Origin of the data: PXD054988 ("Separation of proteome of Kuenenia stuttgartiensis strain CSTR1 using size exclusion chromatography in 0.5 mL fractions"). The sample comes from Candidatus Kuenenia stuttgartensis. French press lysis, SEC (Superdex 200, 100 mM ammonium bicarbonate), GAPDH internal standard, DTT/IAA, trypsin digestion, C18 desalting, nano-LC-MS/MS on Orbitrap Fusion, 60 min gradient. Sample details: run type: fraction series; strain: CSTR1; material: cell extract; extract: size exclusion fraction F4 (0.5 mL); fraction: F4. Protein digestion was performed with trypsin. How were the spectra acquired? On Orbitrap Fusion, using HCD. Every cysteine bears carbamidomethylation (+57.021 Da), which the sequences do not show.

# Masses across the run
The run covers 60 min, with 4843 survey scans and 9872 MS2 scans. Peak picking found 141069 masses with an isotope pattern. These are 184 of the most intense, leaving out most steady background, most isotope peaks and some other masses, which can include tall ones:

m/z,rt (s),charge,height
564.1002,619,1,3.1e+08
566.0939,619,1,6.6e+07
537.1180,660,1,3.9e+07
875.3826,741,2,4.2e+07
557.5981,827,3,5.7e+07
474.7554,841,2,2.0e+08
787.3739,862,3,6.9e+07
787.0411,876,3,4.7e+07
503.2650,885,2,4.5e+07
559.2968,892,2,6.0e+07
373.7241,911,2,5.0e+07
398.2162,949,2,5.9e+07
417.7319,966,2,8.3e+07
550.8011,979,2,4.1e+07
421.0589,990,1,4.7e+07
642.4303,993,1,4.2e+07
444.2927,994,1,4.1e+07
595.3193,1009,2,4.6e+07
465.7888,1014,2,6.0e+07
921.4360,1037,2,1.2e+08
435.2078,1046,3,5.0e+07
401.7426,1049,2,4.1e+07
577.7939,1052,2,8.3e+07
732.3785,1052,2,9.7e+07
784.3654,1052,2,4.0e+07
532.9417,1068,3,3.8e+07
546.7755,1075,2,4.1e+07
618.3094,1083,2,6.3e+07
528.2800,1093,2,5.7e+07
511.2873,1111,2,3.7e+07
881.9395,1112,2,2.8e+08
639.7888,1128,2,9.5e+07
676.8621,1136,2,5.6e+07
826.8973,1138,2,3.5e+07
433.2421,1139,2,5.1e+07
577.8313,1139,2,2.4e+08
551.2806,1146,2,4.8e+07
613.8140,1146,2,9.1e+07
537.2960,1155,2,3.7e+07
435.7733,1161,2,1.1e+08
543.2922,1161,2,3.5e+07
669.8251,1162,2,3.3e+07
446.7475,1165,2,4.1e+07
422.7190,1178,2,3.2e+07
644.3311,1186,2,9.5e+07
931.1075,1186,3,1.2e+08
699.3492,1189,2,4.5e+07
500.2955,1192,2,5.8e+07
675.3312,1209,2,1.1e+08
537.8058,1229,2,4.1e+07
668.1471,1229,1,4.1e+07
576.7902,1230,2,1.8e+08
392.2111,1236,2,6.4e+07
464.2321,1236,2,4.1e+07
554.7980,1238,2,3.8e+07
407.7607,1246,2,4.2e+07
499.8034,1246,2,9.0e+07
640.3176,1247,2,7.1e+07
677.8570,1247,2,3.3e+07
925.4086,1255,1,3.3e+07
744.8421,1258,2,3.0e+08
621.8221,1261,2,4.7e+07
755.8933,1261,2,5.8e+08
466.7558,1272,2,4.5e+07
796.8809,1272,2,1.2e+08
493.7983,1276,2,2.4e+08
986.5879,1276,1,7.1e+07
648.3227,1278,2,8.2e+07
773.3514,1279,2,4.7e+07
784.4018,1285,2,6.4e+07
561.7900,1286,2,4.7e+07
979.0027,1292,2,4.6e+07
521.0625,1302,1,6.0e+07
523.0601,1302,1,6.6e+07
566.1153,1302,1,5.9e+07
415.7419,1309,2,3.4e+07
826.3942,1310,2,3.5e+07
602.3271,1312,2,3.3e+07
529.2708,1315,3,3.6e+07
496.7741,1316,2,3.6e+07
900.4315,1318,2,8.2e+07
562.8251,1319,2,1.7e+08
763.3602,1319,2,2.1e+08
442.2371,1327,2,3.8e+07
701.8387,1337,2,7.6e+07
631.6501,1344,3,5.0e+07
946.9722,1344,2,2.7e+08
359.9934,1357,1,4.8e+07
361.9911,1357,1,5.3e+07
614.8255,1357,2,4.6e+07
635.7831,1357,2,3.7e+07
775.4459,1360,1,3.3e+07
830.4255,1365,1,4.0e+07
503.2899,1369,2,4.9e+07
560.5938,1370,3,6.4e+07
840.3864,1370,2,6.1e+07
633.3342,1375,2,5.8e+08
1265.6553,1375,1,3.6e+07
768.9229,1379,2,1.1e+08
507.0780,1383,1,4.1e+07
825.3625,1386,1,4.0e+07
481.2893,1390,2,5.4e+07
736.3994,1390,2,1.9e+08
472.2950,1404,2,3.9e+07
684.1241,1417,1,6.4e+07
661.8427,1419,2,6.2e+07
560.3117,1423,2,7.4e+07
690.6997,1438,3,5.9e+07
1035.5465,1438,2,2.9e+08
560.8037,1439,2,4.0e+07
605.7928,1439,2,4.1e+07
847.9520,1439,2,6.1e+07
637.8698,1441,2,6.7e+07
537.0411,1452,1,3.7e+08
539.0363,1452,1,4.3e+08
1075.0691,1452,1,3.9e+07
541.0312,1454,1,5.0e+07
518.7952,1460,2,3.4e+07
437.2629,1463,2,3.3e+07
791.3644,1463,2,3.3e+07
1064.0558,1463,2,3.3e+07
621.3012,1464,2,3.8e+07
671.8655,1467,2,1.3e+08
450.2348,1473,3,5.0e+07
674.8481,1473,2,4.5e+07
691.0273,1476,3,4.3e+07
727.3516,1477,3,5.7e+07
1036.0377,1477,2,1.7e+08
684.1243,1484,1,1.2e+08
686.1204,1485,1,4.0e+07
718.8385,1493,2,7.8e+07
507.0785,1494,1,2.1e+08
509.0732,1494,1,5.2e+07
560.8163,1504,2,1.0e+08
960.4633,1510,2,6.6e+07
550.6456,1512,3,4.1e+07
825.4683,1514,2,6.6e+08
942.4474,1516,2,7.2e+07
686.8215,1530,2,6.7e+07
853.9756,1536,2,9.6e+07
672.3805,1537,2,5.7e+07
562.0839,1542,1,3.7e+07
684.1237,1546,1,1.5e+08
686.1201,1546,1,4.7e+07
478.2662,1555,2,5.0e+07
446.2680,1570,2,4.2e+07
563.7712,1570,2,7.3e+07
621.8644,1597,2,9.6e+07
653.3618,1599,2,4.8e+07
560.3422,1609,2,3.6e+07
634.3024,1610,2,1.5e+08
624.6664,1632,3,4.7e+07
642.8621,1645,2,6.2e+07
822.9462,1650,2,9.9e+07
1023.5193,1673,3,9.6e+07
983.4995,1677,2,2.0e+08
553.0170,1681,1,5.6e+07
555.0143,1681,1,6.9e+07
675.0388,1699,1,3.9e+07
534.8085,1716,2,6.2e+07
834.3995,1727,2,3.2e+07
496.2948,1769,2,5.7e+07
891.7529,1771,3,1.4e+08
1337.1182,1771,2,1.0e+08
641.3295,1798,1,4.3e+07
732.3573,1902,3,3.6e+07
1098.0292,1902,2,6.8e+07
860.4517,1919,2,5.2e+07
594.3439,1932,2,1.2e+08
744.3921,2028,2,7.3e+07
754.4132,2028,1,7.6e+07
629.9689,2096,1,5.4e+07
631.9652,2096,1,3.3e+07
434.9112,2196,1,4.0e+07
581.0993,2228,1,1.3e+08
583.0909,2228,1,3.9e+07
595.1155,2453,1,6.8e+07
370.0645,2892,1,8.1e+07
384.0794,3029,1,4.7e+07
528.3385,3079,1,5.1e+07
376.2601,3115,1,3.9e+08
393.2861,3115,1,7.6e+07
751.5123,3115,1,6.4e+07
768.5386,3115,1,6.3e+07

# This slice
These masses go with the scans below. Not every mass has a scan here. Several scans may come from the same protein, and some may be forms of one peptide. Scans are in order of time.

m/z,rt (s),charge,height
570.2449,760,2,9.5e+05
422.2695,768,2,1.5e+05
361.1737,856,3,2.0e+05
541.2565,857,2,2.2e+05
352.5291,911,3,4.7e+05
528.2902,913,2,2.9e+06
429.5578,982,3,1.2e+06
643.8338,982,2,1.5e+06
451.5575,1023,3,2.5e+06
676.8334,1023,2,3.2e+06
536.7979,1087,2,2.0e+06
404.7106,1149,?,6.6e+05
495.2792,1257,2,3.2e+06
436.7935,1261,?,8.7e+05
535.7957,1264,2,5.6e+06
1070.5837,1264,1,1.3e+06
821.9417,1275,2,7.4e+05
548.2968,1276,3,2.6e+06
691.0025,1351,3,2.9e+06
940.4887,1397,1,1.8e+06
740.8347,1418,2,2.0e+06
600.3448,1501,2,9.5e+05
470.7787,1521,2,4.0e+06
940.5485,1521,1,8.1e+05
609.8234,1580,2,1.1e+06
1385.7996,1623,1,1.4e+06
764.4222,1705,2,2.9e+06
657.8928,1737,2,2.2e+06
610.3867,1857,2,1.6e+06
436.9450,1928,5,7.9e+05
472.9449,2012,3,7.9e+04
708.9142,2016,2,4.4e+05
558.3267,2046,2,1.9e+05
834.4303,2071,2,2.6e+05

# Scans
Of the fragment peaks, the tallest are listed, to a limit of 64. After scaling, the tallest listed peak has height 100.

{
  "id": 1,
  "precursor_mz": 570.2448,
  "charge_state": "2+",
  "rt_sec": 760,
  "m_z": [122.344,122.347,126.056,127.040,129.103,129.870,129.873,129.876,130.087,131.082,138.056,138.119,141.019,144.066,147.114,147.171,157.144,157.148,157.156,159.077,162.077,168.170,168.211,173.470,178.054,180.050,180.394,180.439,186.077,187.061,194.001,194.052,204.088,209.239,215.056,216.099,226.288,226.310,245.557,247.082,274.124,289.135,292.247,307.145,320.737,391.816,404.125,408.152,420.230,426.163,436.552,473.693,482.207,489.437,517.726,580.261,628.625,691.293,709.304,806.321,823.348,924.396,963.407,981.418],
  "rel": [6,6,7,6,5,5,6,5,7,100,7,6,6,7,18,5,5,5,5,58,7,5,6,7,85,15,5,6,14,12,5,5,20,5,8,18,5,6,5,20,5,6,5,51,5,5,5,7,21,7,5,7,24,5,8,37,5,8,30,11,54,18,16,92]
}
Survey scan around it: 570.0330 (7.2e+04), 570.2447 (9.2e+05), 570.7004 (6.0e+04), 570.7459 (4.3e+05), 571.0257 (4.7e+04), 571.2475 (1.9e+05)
Putative IDs:
1. SAGTNECLCK [99%]
Source protein: Histidinol dehydrogenase (hisD, A0A6G7GP84, Kuenenia stuttgartiensis)
Assignments: 129.10 (y1-H2O), 130.09 (y1-NH3), 131.08 (a2), 147.11 (y1), 159.08 (b2), 216.10 (b3), 274.12 (internal CL), 289.14 (y2-H2O), 307.15 (y2), 404.13 (internal NEC), 420.23 (y3), 482.21 (y8-H2O++), 517.73 (y9-H2O++), 580.26 (y4), 691.29 (y5-H2O), 709.30 (y5), 806.32 (y6-NH3), 823.35 (y6), 924.40 (y7), 963.41 (y8-H2O), 981.42 (y8)

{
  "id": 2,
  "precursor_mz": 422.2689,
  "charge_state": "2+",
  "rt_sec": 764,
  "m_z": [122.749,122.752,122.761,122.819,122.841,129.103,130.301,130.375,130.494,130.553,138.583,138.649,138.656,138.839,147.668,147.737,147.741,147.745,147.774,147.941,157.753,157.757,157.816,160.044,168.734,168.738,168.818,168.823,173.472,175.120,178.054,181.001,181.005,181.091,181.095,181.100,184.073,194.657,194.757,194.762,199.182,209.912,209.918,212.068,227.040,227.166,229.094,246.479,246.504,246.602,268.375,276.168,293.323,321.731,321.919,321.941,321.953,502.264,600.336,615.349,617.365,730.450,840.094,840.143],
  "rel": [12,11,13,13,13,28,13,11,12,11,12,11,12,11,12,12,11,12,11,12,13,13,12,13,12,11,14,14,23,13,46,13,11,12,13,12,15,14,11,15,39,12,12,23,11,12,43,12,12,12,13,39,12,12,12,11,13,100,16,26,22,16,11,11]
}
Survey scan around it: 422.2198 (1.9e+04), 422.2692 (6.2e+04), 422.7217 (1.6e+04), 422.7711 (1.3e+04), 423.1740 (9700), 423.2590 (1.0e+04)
Putative IDs:
1. IIQDVKK [50%]
Source protein: Histidinol dehydrogenase (hisD, A0A6G7GP84, Kuenenia stuttgartiensis), if the peptide is right
Assignments: 129.10 (y1-H2O), 199.18 (a2), 600.34 (y5-NH3), 617.37 (y5), 730.45 (y6)

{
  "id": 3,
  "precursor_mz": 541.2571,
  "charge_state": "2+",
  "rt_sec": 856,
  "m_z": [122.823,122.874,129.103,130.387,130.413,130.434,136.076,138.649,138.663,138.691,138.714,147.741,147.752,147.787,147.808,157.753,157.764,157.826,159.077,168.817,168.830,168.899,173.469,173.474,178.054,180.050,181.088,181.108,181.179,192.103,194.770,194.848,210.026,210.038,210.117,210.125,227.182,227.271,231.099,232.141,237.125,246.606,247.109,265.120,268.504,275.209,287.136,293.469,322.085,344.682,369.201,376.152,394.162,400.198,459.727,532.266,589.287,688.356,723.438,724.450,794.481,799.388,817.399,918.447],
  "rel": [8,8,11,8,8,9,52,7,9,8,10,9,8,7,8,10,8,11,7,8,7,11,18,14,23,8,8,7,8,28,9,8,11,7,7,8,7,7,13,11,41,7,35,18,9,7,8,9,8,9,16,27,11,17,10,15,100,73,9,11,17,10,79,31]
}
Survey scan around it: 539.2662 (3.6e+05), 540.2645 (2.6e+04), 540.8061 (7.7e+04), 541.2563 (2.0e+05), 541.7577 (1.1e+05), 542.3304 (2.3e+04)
Putative IDs:
1. YTEVGYHGR [99%]
Source protein: ATP-dependent protease ATPase subunit HslU (hslU, A0A2C9CHP5, Kuenenia stuttgartiensis)
Assignments: 136.08 (imm Y), 231.10 (internal TE), 232.14 (y2), 237.13 (a2), 247.11 (b2-H2O), 265.12 (b2), 344.68 (y6++), 369.20 (y3), 376.15 (b3-H2O), 394.16 (b3), 400.20 (y7-H2O++), 459.73 (y8++), 532.27 (y4), 589.29 (y5), 688.36 (y6), 799.39 (y7-H2O), 817.40 (y7), 918.45 (y8)

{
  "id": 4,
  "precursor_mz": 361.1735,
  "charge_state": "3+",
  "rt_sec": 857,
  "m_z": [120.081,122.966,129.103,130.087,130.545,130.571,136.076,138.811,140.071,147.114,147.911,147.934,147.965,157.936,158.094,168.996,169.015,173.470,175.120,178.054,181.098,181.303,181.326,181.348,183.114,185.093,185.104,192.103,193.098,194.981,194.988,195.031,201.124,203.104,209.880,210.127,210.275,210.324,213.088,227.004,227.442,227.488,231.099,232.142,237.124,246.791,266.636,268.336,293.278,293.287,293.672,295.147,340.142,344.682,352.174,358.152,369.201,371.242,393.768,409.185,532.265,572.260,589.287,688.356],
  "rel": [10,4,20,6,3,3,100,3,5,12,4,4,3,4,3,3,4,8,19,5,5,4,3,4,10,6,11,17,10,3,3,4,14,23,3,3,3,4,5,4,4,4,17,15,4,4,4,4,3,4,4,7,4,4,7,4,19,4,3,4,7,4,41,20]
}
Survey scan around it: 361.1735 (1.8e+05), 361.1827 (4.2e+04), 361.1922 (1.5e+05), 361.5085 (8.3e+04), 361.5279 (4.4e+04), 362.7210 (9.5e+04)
The same neutral mass as scan 3, in a different charge state and at about the same time. The peaks in common include scan 3's y2, y3, y4, y5, y6 and y6++.
Putative IDs:
1. YTEVGYHGR [99%]
Source protein: ATP-dependent protease ATPase subunit HslU (hslU, A0A2C9CHP5, Kuenenia stuttgartiensis)
Assignments: 136.08 (imm Y), 158.09 (y1-NH3), 175.12 (y1), 185.10 (y3++), 203.10 (internal TE-CO), 213.09 (internal TE-H2O), 231.10 (internal TE), 232.14 (y2), 237.12 (a2), 266.64 (y4++), 295.15 (y5++), 344.68 (y6++), 352.17 (y3-NH3), 358.15 (internal GYH), 369.20 (y3), 532.27 (y4), 572.26 (y5-NH3), 589.29 (y5), 688.36 (y6)

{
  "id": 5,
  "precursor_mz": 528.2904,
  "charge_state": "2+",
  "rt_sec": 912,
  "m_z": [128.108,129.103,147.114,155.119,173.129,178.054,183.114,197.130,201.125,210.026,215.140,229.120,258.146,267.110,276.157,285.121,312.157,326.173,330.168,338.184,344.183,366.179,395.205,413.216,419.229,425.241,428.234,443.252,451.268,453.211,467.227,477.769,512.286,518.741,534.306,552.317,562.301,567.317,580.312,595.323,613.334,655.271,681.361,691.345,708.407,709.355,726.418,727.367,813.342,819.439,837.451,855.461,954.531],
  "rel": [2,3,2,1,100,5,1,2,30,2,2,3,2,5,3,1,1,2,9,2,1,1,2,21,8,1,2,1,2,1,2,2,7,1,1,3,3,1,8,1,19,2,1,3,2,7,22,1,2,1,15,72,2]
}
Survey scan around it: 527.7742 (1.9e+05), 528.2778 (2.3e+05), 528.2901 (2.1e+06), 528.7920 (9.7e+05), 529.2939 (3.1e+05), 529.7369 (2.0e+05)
Putative IDs:
1. TVELTVHEK [99%]
Source protein: ATP-dependent protease ATPase subunit HslU (hslU, A0A2C9CHP5, Kuenenia stuttgartiensis)
Assignments: 129.10 (y1-H2O), 147.11 (y1), 173.13 (a2), 183.11 (b2-H2O), 197.13 (internal LT-H2O), 201.13 (b2), 215.14 (internal LT), 229.12 (internal VE), 258.15 (y2-H2O), 267.11 (internal HE), 276.16 (y2), 312.16 (b3-H2O), 326.17 (internal ELT-H2O), 330.17 (b3), 338.18 (internal TVH), 344.18 (internal ELT), 366.18 (internal VHE), 395.21 (y3-H2O), 413.22 (y3), 419.23 (y7-H2O++), 425.24 (b4-H2O), 428.23 (y7++), 443.25 (b4), 451.27 (internal LTVH), 467.23 (internal TVHE), 477.77 (y8++), 512.29 (y4), 595.32 (y5-H2O), 613.33 (y5), 708.41 (y6-H2O), 726.42 (y6), 837.45 (y7-H2O), 855.46 (y7), 954.53 (y8)

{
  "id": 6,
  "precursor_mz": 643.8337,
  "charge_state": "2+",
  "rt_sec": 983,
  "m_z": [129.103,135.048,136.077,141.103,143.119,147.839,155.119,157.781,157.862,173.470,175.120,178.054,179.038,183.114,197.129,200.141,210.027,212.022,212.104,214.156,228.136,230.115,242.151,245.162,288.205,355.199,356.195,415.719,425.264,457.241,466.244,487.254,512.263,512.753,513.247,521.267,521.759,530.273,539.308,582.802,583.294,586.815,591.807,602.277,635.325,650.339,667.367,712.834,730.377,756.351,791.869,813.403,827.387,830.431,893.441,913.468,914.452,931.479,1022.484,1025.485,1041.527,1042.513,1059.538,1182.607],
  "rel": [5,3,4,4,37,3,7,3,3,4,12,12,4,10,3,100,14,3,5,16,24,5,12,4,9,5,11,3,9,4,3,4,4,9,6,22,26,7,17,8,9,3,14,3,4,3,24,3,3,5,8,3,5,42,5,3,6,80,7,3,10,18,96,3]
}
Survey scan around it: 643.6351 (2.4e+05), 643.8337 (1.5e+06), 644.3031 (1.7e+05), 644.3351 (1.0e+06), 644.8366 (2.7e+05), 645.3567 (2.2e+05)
Putative IDs:
1. NIQTYQNHIR [99%]
Source protein: Histidinol dehydrogenase (hisD, A0A6G7GP84, Kuenenia stuttgartiensis)
Assignments: 136.08 (imm Y), 175.12 (y1), 200.14 (a2), 212.10 (internal QT-H2O), 214.16 (internal IQ-CO), 228.14 (b2), 230.12 (internal QT), 242.15 (internal IQ), 288.21 (y2), 356.20 (b3), 415.72 (y6++), 425.26 (y3), 457.24 (b4), 466.24 (y7++), 521.27 (y8-H2O++), 521.76 (y8-NH3++), 530.27 (y8++), 539.31 (y4), 586.82 (y9++), 635.33 (precursor-NH3++), 650.34 (y5-NH3), 667.37 (y5), 813.40 (y6-NH3), 830.43 (y6), 913.47 (y7-H2O), 914.45 (y7-NH3), 931.48 (y7), 1041.53 (y8-H2O), 1042.51 (y8-NH3), 1059.54 (y8)

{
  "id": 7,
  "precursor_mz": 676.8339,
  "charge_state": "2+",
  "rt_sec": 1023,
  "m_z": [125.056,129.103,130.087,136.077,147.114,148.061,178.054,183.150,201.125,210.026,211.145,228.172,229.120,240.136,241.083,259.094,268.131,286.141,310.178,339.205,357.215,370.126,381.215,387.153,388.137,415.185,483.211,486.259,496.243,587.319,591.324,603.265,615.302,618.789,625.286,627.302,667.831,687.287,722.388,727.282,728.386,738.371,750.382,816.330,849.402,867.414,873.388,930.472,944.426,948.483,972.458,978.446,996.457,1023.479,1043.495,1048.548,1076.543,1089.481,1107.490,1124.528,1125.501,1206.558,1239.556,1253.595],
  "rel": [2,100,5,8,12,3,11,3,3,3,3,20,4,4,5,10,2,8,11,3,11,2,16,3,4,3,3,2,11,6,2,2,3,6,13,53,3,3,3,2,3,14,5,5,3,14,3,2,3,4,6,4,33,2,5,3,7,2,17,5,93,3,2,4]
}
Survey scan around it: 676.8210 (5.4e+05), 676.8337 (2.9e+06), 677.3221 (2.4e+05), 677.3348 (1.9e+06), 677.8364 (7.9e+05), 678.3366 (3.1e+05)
Putative IDs:
1. VKEEEIEDAYK [99%]
Source protein: Histidinol dehydrogenase (hisD, A0A6G7GP84, Kuenenia stuttgartiensis)
Assignments: 129.10 (y1-H2O), 130.09 (y1-NH3), 136.08 (imm Y), 147.11 (y1), 211.15 (b2-NH3), 228.17 (b2), 241.08 (internal EE-H2O), 259.09 (internal EE), 310.18 (y2), 339.21 (b3-H2O), 357.22 (b3), 370.13 (internal EEE-H2O), 381.22 (y3), 388.14 (internal EEE), 486.26 (b4), 496.24 (y4), 615.30 (b5), 618.79 (y10-NH3++), 625.29 (y5), 627.30 (y10++), 667.83 (precursor-H2O++), 728.39 (b6), 738.37 (y6), 849.40 (y7-H2O), 867.41 (y7), 972.46 (b8), 978.45 (y8-H2O), 996.46 (y8), 1043.50 (b9), 1107.49 (y9-H2O), 1125.50 (y9), 1206.56 (b10), 1253.60 (y10)

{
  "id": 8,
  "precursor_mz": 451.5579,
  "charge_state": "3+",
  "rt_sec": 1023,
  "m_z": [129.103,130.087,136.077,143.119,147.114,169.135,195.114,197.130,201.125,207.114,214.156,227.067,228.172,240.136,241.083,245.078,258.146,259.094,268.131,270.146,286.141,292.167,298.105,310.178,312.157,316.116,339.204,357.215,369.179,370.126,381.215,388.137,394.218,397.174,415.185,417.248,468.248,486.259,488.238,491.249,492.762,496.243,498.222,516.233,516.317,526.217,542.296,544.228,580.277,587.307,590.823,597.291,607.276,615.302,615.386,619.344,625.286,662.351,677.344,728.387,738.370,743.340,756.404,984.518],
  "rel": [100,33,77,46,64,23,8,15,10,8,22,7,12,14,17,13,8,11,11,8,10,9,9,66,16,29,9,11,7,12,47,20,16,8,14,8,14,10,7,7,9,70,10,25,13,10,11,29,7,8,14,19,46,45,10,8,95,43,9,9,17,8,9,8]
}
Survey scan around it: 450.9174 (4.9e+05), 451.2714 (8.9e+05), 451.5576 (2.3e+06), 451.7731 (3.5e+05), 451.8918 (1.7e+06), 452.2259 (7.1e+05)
The same neutral mass as scan 7, at another charge and at about the same time. Recurring here: scan 7's b5, b6, y1, y2, y3, y4, y5 and y6.
Putative IDs:
1. VKEEEIEDAYK [99%]
Source protein: Histidinol dehydrogenase (hisD, A0A6G7GP84, Kuenenia stuttgartiensis)
Assignments: 129.10 (y1-H2O), 130.09 (y1-NH3), 136.08 (imm Y), 147.11 (y1), 227.07 (internal ED-H2O), 228.17 (b2), 240.14 (internal KE-H2O), 241.08 (internal EE-H2O), 245.08 (internal ED), 258.15 (internal KE), 259.09 (internal EE), 292.17 (y2-H2O), 298.11 (internal EDA-H2O), 310.18 (y2), 316.12 (internal EDA), 339.20 (b3-H2O), 357.22 (b3), 370.13 (internal EEE-H2O), 381.22 (y3), 388.14 (internal EEE), 468.25 (b4-H2O), 486.26 (b4), 496.24 (y4), 516.23 (internal KEEE), 587.31 (a5), 597.29 (b5-H2O), 607.28 (y5-H2O), 615.30 (b5), 625.29 (y5), 728.39 (b6), 738.37 (y6)

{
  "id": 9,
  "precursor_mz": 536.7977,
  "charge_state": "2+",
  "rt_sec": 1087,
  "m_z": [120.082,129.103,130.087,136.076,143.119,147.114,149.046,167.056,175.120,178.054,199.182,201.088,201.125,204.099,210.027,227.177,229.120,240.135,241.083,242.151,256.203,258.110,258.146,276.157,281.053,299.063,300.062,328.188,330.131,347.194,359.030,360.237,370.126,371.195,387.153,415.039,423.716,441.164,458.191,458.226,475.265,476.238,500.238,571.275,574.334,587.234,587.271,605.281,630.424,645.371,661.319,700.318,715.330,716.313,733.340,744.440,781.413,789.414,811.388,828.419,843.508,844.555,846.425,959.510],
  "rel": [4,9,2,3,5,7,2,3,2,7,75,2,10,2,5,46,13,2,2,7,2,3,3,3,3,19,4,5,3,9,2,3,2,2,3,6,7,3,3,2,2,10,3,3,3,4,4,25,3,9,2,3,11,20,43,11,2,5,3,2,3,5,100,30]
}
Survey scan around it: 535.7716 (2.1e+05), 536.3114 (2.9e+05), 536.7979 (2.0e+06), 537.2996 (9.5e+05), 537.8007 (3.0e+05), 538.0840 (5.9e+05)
Putative IDs:
1. ILIQEEAEK [99%]
Source protein: ATP-dependent protease ATPase subunit HslU (hslU, A0A2C9CHP5, Kuenenia stuttgartiensis)
Assignments: 129.10 (y1-H2O), 130.09 (y1-NH3), 147.11 (y1), 199.18 (a2), 201.09 (internal EA), 227.18 (b2), 242.15 (internal IQ), 258.11 (internal QE), 258.15 (y2-H2O), 276.16 (y2), 330.13 (internal EEA), 347.19 (y3), 371.20 (internal IQE), 387.15 (internal QEE), 423.72 (y7++), 458.19 (internal QEEA), 458.23 (y4-H2O), 476.24 (y4), 500.24 (internal IQEE), 587.27 (y5-H2O), 605.28 (y5), 715.33 (y6-H2O), 716.31 (y6-NH3), 733.34 (y6), 828.42 (y7-H2O), 846.43 (y7), 959.51 (y8)

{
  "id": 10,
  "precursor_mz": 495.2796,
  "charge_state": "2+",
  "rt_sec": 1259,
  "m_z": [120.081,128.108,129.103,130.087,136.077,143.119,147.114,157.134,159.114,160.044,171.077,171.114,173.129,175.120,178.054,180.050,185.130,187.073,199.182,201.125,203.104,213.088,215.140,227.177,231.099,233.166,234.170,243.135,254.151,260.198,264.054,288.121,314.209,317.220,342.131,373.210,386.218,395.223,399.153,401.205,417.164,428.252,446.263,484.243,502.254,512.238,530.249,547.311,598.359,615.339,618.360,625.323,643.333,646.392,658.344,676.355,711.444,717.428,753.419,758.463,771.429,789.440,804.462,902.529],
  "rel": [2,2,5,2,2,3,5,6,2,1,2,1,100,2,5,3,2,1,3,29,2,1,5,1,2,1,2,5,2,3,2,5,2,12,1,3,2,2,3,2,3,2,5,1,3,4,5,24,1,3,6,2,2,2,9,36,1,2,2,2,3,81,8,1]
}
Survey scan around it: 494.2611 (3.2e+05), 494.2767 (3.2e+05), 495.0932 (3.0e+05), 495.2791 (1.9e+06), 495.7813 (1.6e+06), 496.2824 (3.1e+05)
Putative IDs:
1. SLLETEGIK [99%]
Source protein: ATP-dependent protease ATPase subunit HslU (hslU, A0A2C9CHP5, Kuenenia stuttgartiensis)
Assignments: 129.10 (y1-H2O), 130.09 (y1-NH3), 143.12 (internal GI-CO), 147.11 (y1), 171.11 (internal GI), 173.13 (a2), 187.07 (internal EG), 199.18 (internal LL-CO), 201.13 (b2), 203.10 (internal ET-CO), 213.09 (internal ET-H2O), 215.14 (internal LE-CO), 227.18 (internal LL), 231.10 (internal ET), 243.14 (internal LE), 260.20 (y2), 288.12 (internal TEG), 314.21 (b3), 317.22 (y3), 386.22 (y7-H2O++), 395.22 (y7++), 401.21 (internal TEGI), 417.16 (internal ETEG), 428.25 (y4-H2O), 446.26 (y4), 547.31 (y5), 658.34 (y6-H2O), 676.36 (y6), 771.43 (y7-H2O), 789.44 (y7), 902.53 (y8)

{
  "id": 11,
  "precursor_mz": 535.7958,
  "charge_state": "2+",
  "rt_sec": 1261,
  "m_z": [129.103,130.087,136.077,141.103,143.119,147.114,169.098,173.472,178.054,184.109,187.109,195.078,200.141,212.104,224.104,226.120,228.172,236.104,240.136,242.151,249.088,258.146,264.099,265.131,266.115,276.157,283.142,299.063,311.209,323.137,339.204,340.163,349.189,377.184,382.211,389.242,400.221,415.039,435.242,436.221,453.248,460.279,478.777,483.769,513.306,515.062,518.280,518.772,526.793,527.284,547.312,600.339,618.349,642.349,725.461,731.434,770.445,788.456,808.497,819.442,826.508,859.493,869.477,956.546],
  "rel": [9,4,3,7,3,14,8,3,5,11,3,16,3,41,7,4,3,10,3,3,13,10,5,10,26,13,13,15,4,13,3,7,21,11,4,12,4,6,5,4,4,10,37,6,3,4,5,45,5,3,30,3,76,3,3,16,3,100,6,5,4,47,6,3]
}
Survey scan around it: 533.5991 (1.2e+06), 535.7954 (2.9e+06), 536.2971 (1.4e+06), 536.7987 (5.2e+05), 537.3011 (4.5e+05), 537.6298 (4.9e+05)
Putative IDs:
1. NPAGLASALEK [99%]
Source protein: Protease HtpX homolog (htpX, Q1Q120, Kuenenia stuttgartiensis)
Assignments: 129.10 (y1-H2O), 130.09 (y1-NH3), 141.10 (internal PA-CO), 147.11 (y1), 169.10 (internal PA), 184.11 (a2), 195.08 (b2-NH3), 212.10 (b2), 226.12 (internal PAG), 242.15 (internal AGL), 258.15 (y2-H2O), 265.13 (b3-H2O), 266.12 (b3-NH3), 276.16 (y2), 283.14 (b3), 323.14 (b4-NH3), 339.20 (internal PAGL), 340.16 (b4), 389.24 (y3), 435.24 (b5-H2O), 436.22 (b5-NH3), 453.25 (b5), 460.28 (y4), 478.78 (y10++), 526.79 (precursor-H2O++), 527.28 (precursor-NH3++), 547.31 (y5), 600.34 (y6-H2O), 618.35 (y6), 731.43 (y7), 770.45 (y8-H2O), 788.46 (y8), 859.49 (y9), 956.55 (y10)

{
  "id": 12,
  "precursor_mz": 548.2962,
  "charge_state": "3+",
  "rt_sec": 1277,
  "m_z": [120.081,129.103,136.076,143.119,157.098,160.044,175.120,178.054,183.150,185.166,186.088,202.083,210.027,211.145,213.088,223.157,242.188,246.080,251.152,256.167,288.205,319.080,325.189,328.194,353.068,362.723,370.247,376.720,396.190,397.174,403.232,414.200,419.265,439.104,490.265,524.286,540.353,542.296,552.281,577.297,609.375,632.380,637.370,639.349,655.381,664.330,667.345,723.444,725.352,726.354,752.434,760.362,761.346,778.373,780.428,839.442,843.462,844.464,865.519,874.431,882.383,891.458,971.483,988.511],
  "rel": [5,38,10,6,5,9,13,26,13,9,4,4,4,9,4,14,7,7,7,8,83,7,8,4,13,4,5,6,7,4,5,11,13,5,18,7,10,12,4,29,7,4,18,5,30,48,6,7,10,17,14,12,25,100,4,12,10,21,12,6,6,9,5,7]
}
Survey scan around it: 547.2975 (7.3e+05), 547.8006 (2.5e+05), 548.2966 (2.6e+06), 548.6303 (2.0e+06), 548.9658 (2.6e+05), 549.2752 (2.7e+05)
Putative IDs:
1. IKQGLDPLNSSSDIR [98%]
Source protein: Histidinol dehydrogenase (hisD, A0A6G7GP84, Kuenenia stuttgartiensis)
Assignments: 175.12 (y1), 183.15 (internal PL-CO), 186.09 (internal QG), 202.08 (internal NS), 211.15 (internal PL), 213.09 (internal DP), 242.19 (b2), 288.21 (y2), 325.19 (internal PLN), 328.19 (b6++), 370.25 (b3), 376.72 (b7++), 403.23 (y3), 414.20 (internal QGLD), 490.27 (y4), 540.35 (b5), 542.30 (precursor-H2O+++), 577.30 (y5), 637.37 (b6-H2O), 655.38 (b6), 664.33 (y6), 752.43 (b7), 760.36 (y7-H2O), 761.35 (y7-NH3), 778.37 (y7), 865.52 (b8), 874.43 (y8-NH3), 891.46 (y8), 971.48 (y9-NH3), 988.51 (y9)

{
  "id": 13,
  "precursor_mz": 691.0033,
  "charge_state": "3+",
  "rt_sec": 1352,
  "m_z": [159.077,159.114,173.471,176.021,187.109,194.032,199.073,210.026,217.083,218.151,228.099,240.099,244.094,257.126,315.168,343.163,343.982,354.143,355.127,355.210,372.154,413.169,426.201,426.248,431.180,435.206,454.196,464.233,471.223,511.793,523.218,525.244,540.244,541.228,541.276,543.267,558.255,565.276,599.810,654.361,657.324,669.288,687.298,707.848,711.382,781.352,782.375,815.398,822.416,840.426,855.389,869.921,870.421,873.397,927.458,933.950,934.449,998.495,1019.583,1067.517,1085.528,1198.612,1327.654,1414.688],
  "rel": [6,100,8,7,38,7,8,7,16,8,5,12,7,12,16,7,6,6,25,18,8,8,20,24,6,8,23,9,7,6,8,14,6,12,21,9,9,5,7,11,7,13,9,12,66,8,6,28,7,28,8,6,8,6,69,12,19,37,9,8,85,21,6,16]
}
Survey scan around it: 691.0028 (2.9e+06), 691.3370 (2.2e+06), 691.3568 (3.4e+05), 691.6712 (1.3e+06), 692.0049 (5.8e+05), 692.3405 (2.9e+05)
Putative IDs:
1. SVQQDVSEISASEGLDAHAK [99%]
Source protein: Histidinol dehydrogenase (hisD, A0A6G7GP84, Kuenenia stuttgartiensis)
Assignments: 159.08 (internal SA), 159.11 (a2), 187.11 (b2), 199.07 (internal SE-H2O), 217.08 (internal SE), 218.15 (y2), 244.09 (internal QD), 257.13 (internal QQ), 315.17 (b3), 343.16 (internal QDV), 355.21 (y3), 372.15 (internal QQD), 426.20 (b4-NH3), 426.25 (y4), 431.18 (internal DVSE), 464.23 (y9++), 471.22 (internal VQQD), 540.24 (b5-H2O), 541.23 (b5-NH3), 541.28 (y5), 543.27 (y11++), 558.26 (b5), 599.81 (y12++), 654.36 (y6), 657.32 (b6), 707.85 (y14++), 711.38 (y7), 822.42 (y8-H2O), 840.43 (y8), 855.39 (b8-H2O), 869.92 (y17-H2O++), 870.42 (y17-NH3++), 873.40 (b8), 927.46 (y9), 933.95 (y18-H2O++), 934.45 (y18-NH3++), 998.50 (y10), 1067.52 (y11-H2O), 1085.53 (y11), 1198.61 (y12), 1327.65 (y13), 1414.69 (y14)

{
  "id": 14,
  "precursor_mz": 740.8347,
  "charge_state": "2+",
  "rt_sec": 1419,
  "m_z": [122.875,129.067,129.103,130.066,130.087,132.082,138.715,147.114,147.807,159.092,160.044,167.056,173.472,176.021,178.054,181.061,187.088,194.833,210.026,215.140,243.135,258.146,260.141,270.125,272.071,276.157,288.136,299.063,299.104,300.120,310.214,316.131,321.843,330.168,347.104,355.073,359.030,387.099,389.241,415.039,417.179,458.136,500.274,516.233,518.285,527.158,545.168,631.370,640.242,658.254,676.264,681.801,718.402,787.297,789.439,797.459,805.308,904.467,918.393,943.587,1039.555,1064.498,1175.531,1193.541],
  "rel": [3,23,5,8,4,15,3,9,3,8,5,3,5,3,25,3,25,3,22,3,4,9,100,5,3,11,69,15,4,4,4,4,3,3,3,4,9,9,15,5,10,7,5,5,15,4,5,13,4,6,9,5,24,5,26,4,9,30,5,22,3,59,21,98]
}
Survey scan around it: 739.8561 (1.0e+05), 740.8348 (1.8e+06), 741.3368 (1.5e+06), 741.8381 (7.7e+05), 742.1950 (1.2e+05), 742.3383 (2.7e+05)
Putative IDs:
1. TWECDASLEIEK [99%]
Source protein: Histidinol dehydrogenase (hisD, A0A6G7GP84, Kuenenia stuttgartiensis)
Assignments: 129.10 (y1-H2O), 130.09 (y1-NH3), 147.11 (y1), 159.09 (imm W), 215.14 (internal LE-CO), 243.14 (internal LE), 258.15 (y2-H2O), 260.14 (a2), 270.13 (b2-H2O), 276.16 (y2), 288.14 (b2), 316.13 (internal WE), 330.17 (internal SLE), 347.10 (internal CDA), 389.24 (y3), 417.18 (b3), 500.27 (y4-H2O), 518.29 (y4), 631.37 (y5), 681.80 (y11-NH3++), 718.40 (y6), 789.44 (y7), 904.47 (y8), 1064.50 (y9), 1175.53 (y10-H2O), 1193.54 (y10)

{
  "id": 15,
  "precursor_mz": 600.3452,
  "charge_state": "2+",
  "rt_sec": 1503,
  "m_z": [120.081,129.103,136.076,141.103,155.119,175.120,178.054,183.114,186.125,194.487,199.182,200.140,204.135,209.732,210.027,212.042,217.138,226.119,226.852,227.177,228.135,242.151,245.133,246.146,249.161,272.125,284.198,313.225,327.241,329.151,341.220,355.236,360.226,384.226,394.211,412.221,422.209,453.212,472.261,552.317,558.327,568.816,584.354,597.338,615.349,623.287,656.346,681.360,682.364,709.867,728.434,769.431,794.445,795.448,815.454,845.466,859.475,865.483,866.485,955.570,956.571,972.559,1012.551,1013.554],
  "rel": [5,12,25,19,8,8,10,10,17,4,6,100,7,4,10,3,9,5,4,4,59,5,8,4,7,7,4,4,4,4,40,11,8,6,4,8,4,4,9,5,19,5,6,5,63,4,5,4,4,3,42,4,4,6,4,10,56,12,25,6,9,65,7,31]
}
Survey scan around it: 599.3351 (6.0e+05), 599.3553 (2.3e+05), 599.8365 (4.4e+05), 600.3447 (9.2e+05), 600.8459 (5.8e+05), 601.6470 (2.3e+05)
Putative IDs:
1. NIIMIGPTGVGK [99%]
Source protein: ATP-dependent protease ATPase subunit HslU (hslU, A0A2C9CHP5, Kuenenia stuttgartiensis)
Assignments: 129.10 (y1-H2O), 186.13 (y2-H2O), 199.18 (internal II-CO), 200.14 (a2), 204.14 (y2), 217.14 (internal IM-CO), 227.18 (internal II), 228.14 (b2), 245.13 (internal IM), 313.23 (a3), 341.22 (b3), 360.23 (y4), 412.22 (internal PTGVG), 472.26 (b4), 558.33 (y6), 597.34 (y7-H2O), 615.35 (y7), 728.43 (y8), 859.48 (y9), 972.56 (y10)

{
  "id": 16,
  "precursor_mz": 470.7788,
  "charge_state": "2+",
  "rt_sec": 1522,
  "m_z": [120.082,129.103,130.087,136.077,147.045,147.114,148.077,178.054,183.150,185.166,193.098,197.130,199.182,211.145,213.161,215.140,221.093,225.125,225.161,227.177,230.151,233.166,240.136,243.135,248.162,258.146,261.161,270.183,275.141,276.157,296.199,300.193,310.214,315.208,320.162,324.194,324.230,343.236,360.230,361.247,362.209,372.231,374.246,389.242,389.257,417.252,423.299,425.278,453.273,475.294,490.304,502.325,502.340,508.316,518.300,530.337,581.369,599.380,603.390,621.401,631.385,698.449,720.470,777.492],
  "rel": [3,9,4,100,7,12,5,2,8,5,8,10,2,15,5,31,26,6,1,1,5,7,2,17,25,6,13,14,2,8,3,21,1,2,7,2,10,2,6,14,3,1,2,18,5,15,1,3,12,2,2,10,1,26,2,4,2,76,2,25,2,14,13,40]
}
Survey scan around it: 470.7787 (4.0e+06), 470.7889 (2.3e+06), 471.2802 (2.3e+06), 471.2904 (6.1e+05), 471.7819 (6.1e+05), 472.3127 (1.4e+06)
Putative IDs:
1. YGVIFITK [99%]
Source protein: Histidinol dehydrogenase (hisD, A0A6G7GP84, Kuenenia stuttgartiensis)
Assignments: 120.08 (imm F), 129.10 (y1-H2O), 130.09 (y1-NH3), 136.08 (imm Y), 147.11 (y1), 185.17 (internal VI-CO), 193.10 (a2), 197.13 (internal IT-H2O), 213.16 (internal VI), 215.14 (internal IT), 221.09 (b2), 230.15 (y2-H2O), 233.17 (internal IF-CO), 248.16 (y2), 261.16 (internal IF), 270.18 (internal GVI), 320.16 (b3), 343.24 (y3-H2O), 360.23 (internal VIF), 361.25 (y3), 362.21 (internal FIT), 374.25 (internal IFI), 417.25 (internal GVIF), 475.29 (internal IFIT), 490.30 (y4-H2O), 508.32 (y4), 603.39 (y5-H2O), 621.40 (y5), 720.47 (y6), 777.49 (y7)

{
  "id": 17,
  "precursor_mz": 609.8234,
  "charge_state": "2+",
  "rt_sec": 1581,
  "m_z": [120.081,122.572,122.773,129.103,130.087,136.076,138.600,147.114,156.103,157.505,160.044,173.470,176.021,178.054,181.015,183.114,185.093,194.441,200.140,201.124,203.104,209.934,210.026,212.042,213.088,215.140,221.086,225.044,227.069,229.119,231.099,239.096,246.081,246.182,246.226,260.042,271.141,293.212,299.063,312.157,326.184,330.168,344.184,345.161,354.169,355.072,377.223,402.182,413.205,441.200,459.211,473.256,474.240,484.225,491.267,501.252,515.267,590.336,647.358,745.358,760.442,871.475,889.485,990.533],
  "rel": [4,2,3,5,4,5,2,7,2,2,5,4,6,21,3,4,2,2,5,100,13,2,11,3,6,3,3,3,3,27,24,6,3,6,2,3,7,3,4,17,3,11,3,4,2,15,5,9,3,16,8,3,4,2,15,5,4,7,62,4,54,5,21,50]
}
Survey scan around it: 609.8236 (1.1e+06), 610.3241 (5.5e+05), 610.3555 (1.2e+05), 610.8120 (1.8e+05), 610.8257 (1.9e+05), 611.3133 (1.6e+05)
Putative IDs:
1. DITEIGVNMVK [99%]
Source protein: ATP-dependent protease ATPase subunit HslU (hslU, A0A2C9CHP5, Kuenenia stuttgartiensis)
Assignments: 129.10 (y1-H2O), 130.09 (y1-NH3), 147.11 (y1), 201.12 (a2), 203.10 (internal TE-CO), 213.09 (internal TE-H2O), 215.14 (internal IT), 229.12 (b2), 231.10 (internal TE), 246.18 (y2), 271.14 (internal GVN), 312.16 (b3-H2O), 330.17 (b3), 344.18 (internal ITE), 345.16 (internal VNM), 377.22 (y3), 402.18 (internal GVNM), 441.20 (b4-H2O), 459.21 (b4), 473.26 (y4-H2O), 474.24 (y4-NH3), 491.27 (y4), 590.34 (y5), 647.36 (y6), 760.44 (y7), 871.48 (y8-H2O), 889.49 (y8), 990.53 (y9)

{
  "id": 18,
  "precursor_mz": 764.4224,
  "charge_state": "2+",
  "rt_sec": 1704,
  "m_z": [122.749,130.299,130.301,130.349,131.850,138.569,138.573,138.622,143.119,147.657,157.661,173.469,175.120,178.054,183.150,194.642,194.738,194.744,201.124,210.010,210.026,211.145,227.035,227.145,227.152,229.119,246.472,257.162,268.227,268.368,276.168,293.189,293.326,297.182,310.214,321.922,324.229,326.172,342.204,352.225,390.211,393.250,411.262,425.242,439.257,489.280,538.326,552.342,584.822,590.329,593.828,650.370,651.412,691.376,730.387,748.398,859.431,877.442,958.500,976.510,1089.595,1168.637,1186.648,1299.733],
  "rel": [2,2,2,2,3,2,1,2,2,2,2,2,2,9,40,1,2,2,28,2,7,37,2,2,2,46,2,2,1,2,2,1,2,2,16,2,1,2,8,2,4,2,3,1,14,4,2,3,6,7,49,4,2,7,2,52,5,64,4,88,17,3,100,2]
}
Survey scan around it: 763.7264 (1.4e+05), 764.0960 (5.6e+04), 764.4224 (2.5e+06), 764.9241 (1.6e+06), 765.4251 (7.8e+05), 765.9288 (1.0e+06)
Putative IDs:
1. DLLPIVEGTTVNTR [99%]
Source protein: ATP-dependent protease ATPase subunit HslU (hslU, A0A2C9CHP5, Kuenenia stuttgartiensis)
Assignments: 175.12 (y1), 183.15 (internal LP-CO), 201.12 (a2), 211.15 (internal LP), 229.12 (b2), 276.17 (y2), 310.21 (internal PIV), 324.23 (internal LLP), 342.20 (b3), 390.21 (y3), 411.26 (a4), 439.26 (b4), 489.28 (y4), 552.34 (b5), 584.82 (y11-H2O++), 590.33 (y5), 593.83 (y11++), 650.37 (y12++), 651.41 (b6), 691.38 (y6), 730.39 (y7-H2O), 748.40 (y7), 859.43 (y8-H2O), 877.44 (y8), 958.50 (y9-H2O), 976.51 (y9), 1089.60 (y10), 1168.64 (y11-H2O), 1186.65 (y11), 1299.73 (y12)

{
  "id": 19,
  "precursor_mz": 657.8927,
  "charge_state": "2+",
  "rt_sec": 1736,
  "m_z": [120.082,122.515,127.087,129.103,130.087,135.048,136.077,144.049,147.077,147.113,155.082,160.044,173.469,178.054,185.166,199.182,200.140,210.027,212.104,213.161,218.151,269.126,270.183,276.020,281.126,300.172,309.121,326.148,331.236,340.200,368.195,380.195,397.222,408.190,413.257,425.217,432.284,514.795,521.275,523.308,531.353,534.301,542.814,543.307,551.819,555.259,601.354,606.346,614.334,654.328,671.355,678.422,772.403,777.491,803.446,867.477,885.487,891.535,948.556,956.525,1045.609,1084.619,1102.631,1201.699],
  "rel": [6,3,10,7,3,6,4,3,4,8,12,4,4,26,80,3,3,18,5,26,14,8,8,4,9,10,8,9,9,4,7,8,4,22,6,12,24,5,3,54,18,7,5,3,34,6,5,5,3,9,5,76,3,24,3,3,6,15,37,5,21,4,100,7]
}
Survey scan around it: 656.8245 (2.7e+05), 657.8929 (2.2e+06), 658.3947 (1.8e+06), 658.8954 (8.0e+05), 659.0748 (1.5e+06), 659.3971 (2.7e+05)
Putative IDs:
1. IVGPGNVFVTLAK [99%]
Source protein: Histidinol dehydrogenase (hisD, A0A6G7GP84, Kuenenia stuttgartiensis)
Assignments: 120.08 (imm F), 127.09 (internal GP-CO), 129.10 (y1-H2O), 130.09 (y1-NH3), 147.11 (y1), 155.08 (internal GP), 185.17 (a2), 200.14 (y2-H2O), 212.10 (internal GPG), 213.16 (b2), 218.15 (y2), 269.13 (internal PGN), 270.18 (b3), 326.15 (internal GPGN), 331.24 (y3), 368.20 (internal PGNV), 432.28 (y4), 514.80 (y10-NH3++), 521.28 (b6-NH3), 523.31 (y10++), 531.35 (y5), 542.81 (y11-H2O++), 543.31 (y11-NH3++), 551.82 (y11++), 601.35 (y12++), 614.33 (internal PGNVFV), 678.42 (y6), 777.49 (y7), 891.54 (y8), 948.56 (y9), 1045.61 (y10), 1084.62 (y11-H2O), 1102.63 (y11), 1201.70 (y12)

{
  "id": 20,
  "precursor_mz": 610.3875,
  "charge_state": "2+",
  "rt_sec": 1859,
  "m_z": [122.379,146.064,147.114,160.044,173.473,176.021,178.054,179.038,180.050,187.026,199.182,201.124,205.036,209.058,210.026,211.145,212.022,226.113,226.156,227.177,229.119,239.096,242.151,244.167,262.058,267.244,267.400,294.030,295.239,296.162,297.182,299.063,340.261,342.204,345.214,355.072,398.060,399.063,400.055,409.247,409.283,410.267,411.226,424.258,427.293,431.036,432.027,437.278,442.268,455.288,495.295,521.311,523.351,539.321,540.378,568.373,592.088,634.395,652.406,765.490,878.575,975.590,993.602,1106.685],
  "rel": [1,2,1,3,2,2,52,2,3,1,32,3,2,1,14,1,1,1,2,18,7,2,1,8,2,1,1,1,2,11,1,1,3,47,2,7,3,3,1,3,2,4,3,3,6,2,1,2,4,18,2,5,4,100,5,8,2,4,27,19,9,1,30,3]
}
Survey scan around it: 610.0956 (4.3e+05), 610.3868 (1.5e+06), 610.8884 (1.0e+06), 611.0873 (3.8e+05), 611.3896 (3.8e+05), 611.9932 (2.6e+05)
Putative IDs:
1. LLDLLLPPTPK [99%]
Source protein: ATP-dependent protease ATPase subunit HslU (hslU, A0A2C9CHP5, Kuenenia stuttgartiensis)
Assignments: 147.11 (y1), 199.18 (a2), 201.12 (internal LD-CO), 211.15 (internal LP), 226.16 (y2-H2O), 227.18 (b2), 229.12 (internal LD), 244.17 (y2), 296.16 (internal PPT), 340.26 (internal LLL), 342.20 (b3), 345.21 (y3), 409.25 (internal LPPT), 424.26 (y4-H2O), 427.29 (a4), 437.28 (b4-H2O), 442.27 (y4), 455.29 (b4), 521.31 (y5-H2O), 539.32 (y5), 540.38 (a5), 568.37 (b5), 634.40 (y6-H2O), 652.41 (y6), 765.49 (y7), 878.58 (y8), 975.59 (y9-H2O), 993.60 (y9), 1106.69 (y10)

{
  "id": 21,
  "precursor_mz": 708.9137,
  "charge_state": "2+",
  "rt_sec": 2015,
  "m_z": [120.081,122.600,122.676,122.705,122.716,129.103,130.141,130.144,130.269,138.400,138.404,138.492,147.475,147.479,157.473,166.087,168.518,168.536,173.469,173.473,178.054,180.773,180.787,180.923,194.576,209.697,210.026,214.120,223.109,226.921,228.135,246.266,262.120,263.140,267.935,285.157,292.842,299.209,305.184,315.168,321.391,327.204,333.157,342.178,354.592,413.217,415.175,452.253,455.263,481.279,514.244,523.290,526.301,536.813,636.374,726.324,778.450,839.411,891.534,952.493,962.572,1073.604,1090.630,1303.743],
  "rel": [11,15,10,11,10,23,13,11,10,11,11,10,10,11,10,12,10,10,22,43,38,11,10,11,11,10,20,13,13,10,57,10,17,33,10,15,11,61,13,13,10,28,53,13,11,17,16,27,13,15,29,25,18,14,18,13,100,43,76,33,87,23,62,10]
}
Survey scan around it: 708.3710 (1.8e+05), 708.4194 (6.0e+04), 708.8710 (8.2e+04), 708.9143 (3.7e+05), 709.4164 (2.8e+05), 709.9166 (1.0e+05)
Putative IDs:
1. IGGVQAIAALAFGTK [99%]
Source protein: Histidinol dehydrogenase (hisD, A0A6G7GP84, Kuenenia stuttgartiensis)
Assignments: 120.08 (imm F), 129.10 (y1-H2O), 214.12 (internal GGV), 228.14 (b3), 285.16 (internal GVQ), 299.21 (a4), 305.18 (y3), 327.20 (b4), 342.18 (internal GGVQ), 452.25 (y4), 455.26 (b5), 523.29 (y5), 526.30 (b6), 536.81 (y11-H2O++), 636.37 (y6), 778.45 (y8), 891.53 (y9), 962.57 (y10), 1073.60 (y11-NH3), 1090.63 (y11), 1303.74 (y14)

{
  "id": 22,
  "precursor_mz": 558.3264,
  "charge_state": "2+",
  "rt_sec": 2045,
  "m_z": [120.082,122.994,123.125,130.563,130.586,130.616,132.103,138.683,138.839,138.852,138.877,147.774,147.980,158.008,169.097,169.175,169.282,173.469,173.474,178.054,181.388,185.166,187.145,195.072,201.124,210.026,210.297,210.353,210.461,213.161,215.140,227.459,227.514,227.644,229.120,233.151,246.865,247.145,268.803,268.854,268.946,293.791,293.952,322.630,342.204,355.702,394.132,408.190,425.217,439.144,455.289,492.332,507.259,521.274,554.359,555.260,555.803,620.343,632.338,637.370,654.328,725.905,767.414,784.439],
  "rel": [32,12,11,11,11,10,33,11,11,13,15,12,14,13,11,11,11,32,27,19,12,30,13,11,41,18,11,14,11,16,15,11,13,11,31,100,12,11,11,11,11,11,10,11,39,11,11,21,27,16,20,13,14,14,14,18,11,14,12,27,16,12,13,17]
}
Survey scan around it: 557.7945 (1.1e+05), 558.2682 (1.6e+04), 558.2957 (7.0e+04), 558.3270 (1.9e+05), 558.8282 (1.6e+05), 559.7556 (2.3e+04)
Against scan 19, this peptide measures about 199.13 Da lighter. Shared peaks include scan 19's b2. Moved by the same mass: that scan's y3 to 132.10 (y1 here), y4 to 233.15 (y2 here).
Putative IDs:
1. IVGPGNVFVTL [99%]
Source protein: Histidinol dehydrogenase (hisD, A0A6G7GP84, Kuenenia stuttgartiensis)
Assignments: 120.08 (imm F), 132.10 (y1), 185.17 (a2), 213.16 (b2), 215.14 (y2-H2O), 233.15 (y2), 521.27 (b6-NH3), 620.34 (b7-NH3), 637.37 (b7), 767.41 (b8-NH3), 784.44 (b8)

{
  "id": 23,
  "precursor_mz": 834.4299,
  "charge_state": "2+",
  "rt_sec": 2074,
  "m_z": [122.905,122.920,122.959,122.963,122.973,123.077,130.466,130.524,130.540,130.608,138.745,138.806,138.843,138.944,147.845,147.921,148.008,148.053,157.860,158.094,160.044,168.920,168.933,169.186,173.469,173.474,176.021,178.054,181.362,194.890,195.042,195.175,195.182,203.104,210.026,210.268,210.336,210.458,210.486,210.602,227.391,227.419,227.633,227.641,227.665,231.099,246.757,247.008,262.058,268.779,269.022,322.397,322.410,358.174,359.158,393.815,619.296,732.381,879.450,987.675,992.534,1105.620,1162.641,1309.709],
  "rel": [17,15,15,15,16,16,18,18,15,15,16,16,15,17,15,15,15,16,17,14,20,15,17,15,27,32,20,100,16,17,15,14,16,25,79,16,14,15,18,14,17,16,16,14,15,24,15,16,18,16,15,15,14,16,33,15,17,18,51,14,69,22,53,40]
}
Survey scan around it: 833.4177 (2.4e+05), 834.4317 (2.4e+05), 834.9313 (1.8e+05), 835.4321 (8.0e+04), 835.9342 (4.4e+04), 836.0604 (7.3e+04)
Putative IDs:
1. TEQFGIIFLDEIDK [99%]
Source protein: ATP-dependent protease ATPase subunit HslU (hslU, A0A2C9CHP5, Kuenenia stuttgartiensis)
Assignments: 203.10 (a2), 231.10 (b2), 359.16 (b3), 619.30 (y5), 732.38 (y6), 879.45 (y7), 992.53 (y8), 1105.62 (y9), 1162.64 (y10), 1309.71 (y11)

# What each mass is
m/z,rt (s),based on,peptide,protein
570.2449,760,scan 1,SAGTNECLCK,hisD
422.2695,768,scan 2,IIQDVKK (only a guess),"hisD, if the peptide is right"
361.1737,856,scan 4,YTEVGYHGR,hslU
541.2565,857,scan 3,YTEVGYHGR,hslU
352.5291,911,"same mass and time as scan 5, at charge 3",TVELTVHEK,hslU
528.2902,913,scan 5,TVELTVHEK,hslU
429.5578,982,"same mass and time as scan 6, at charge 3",NIQTYQNHIR,hisD
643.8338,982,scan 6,NIQTYQNHIR,hisD
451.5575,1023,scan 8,VKEEEIEDAYK,hisD
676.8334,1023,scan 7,VKEEEIEDAYK,hisD
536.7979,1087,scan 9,ILIQEEAEK,hslU
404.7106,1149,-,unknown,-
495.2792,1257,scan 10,SLLETEGIK,hslU
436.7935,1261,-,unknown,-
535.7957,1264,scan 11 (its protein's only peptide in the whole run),NPAGLASALEK,htpX (rests on one peptide)
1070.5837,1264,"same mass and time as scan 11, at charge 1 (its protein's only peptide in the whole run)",NPAGLASALEK,htpX (rests on one peptide)
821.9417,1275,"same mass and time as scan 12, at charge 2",IKQGLDPLNSSSDIR,hisD
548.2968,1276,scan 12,IKQGLDPLNSSSDIR,hisD
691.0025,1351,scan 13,SVQQDVSEISASEGLDAHAK,hisD
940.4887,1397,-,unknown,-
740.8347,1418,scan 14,TWECDASLEIEK,hisD
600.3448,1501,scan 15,NIIMIGPTGVGK,hslU
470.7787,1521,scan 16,YGVIFITK,hisD
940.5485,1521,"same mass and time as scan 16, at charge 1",YGVIFITK,hisD
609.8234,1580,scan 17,DITEIGVNMVK,hslU
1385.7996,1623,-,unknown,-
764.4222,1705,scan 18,DLLPIVEGTTVNTR,hslU
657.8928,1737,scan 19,IVGPGNVFVTLAK,hisD
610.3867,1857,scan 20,LLDLLLPPTPK,hslU
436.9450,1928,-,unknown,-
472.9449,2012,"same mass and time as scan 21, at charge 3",IGGVQAIAALAFGTK,hisD
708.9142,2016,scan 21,IGGVQAIAALAFGTK,hisD
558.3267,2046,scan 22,IVGPGNVFVTL,hisD
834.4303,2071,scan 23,TEQFGIIFLDEIDK,hslU

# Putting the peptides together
- Scans 1, 6, 7, 8, 12, 13, 14, 16, 19, 21 and 22: 10 peptides of Histidinol dehydrogenase (hisD, A0A6G7GP84, Kuenenia stuttgartiensis). These scans cover residues 7-33, 70-80, 96-105, 190-204, 212-224, 297-314 and 405-424 of its 440 residues. Scan 2 may belong here too.
- Scans 3, 4, 5, 9, 10, 15, 17, 18, 20 and 23: 9 peptides of ATP-dependent protease ATPase subunit HslU (hslU, A0A2C9CHP5, Kuenenia stuttgartiensis). These scans cover residues 52-63, 86-94, 102-112, 131-141, 178-186, 229-237, 252-265, 285-298 and 362-370 of its 449 residues.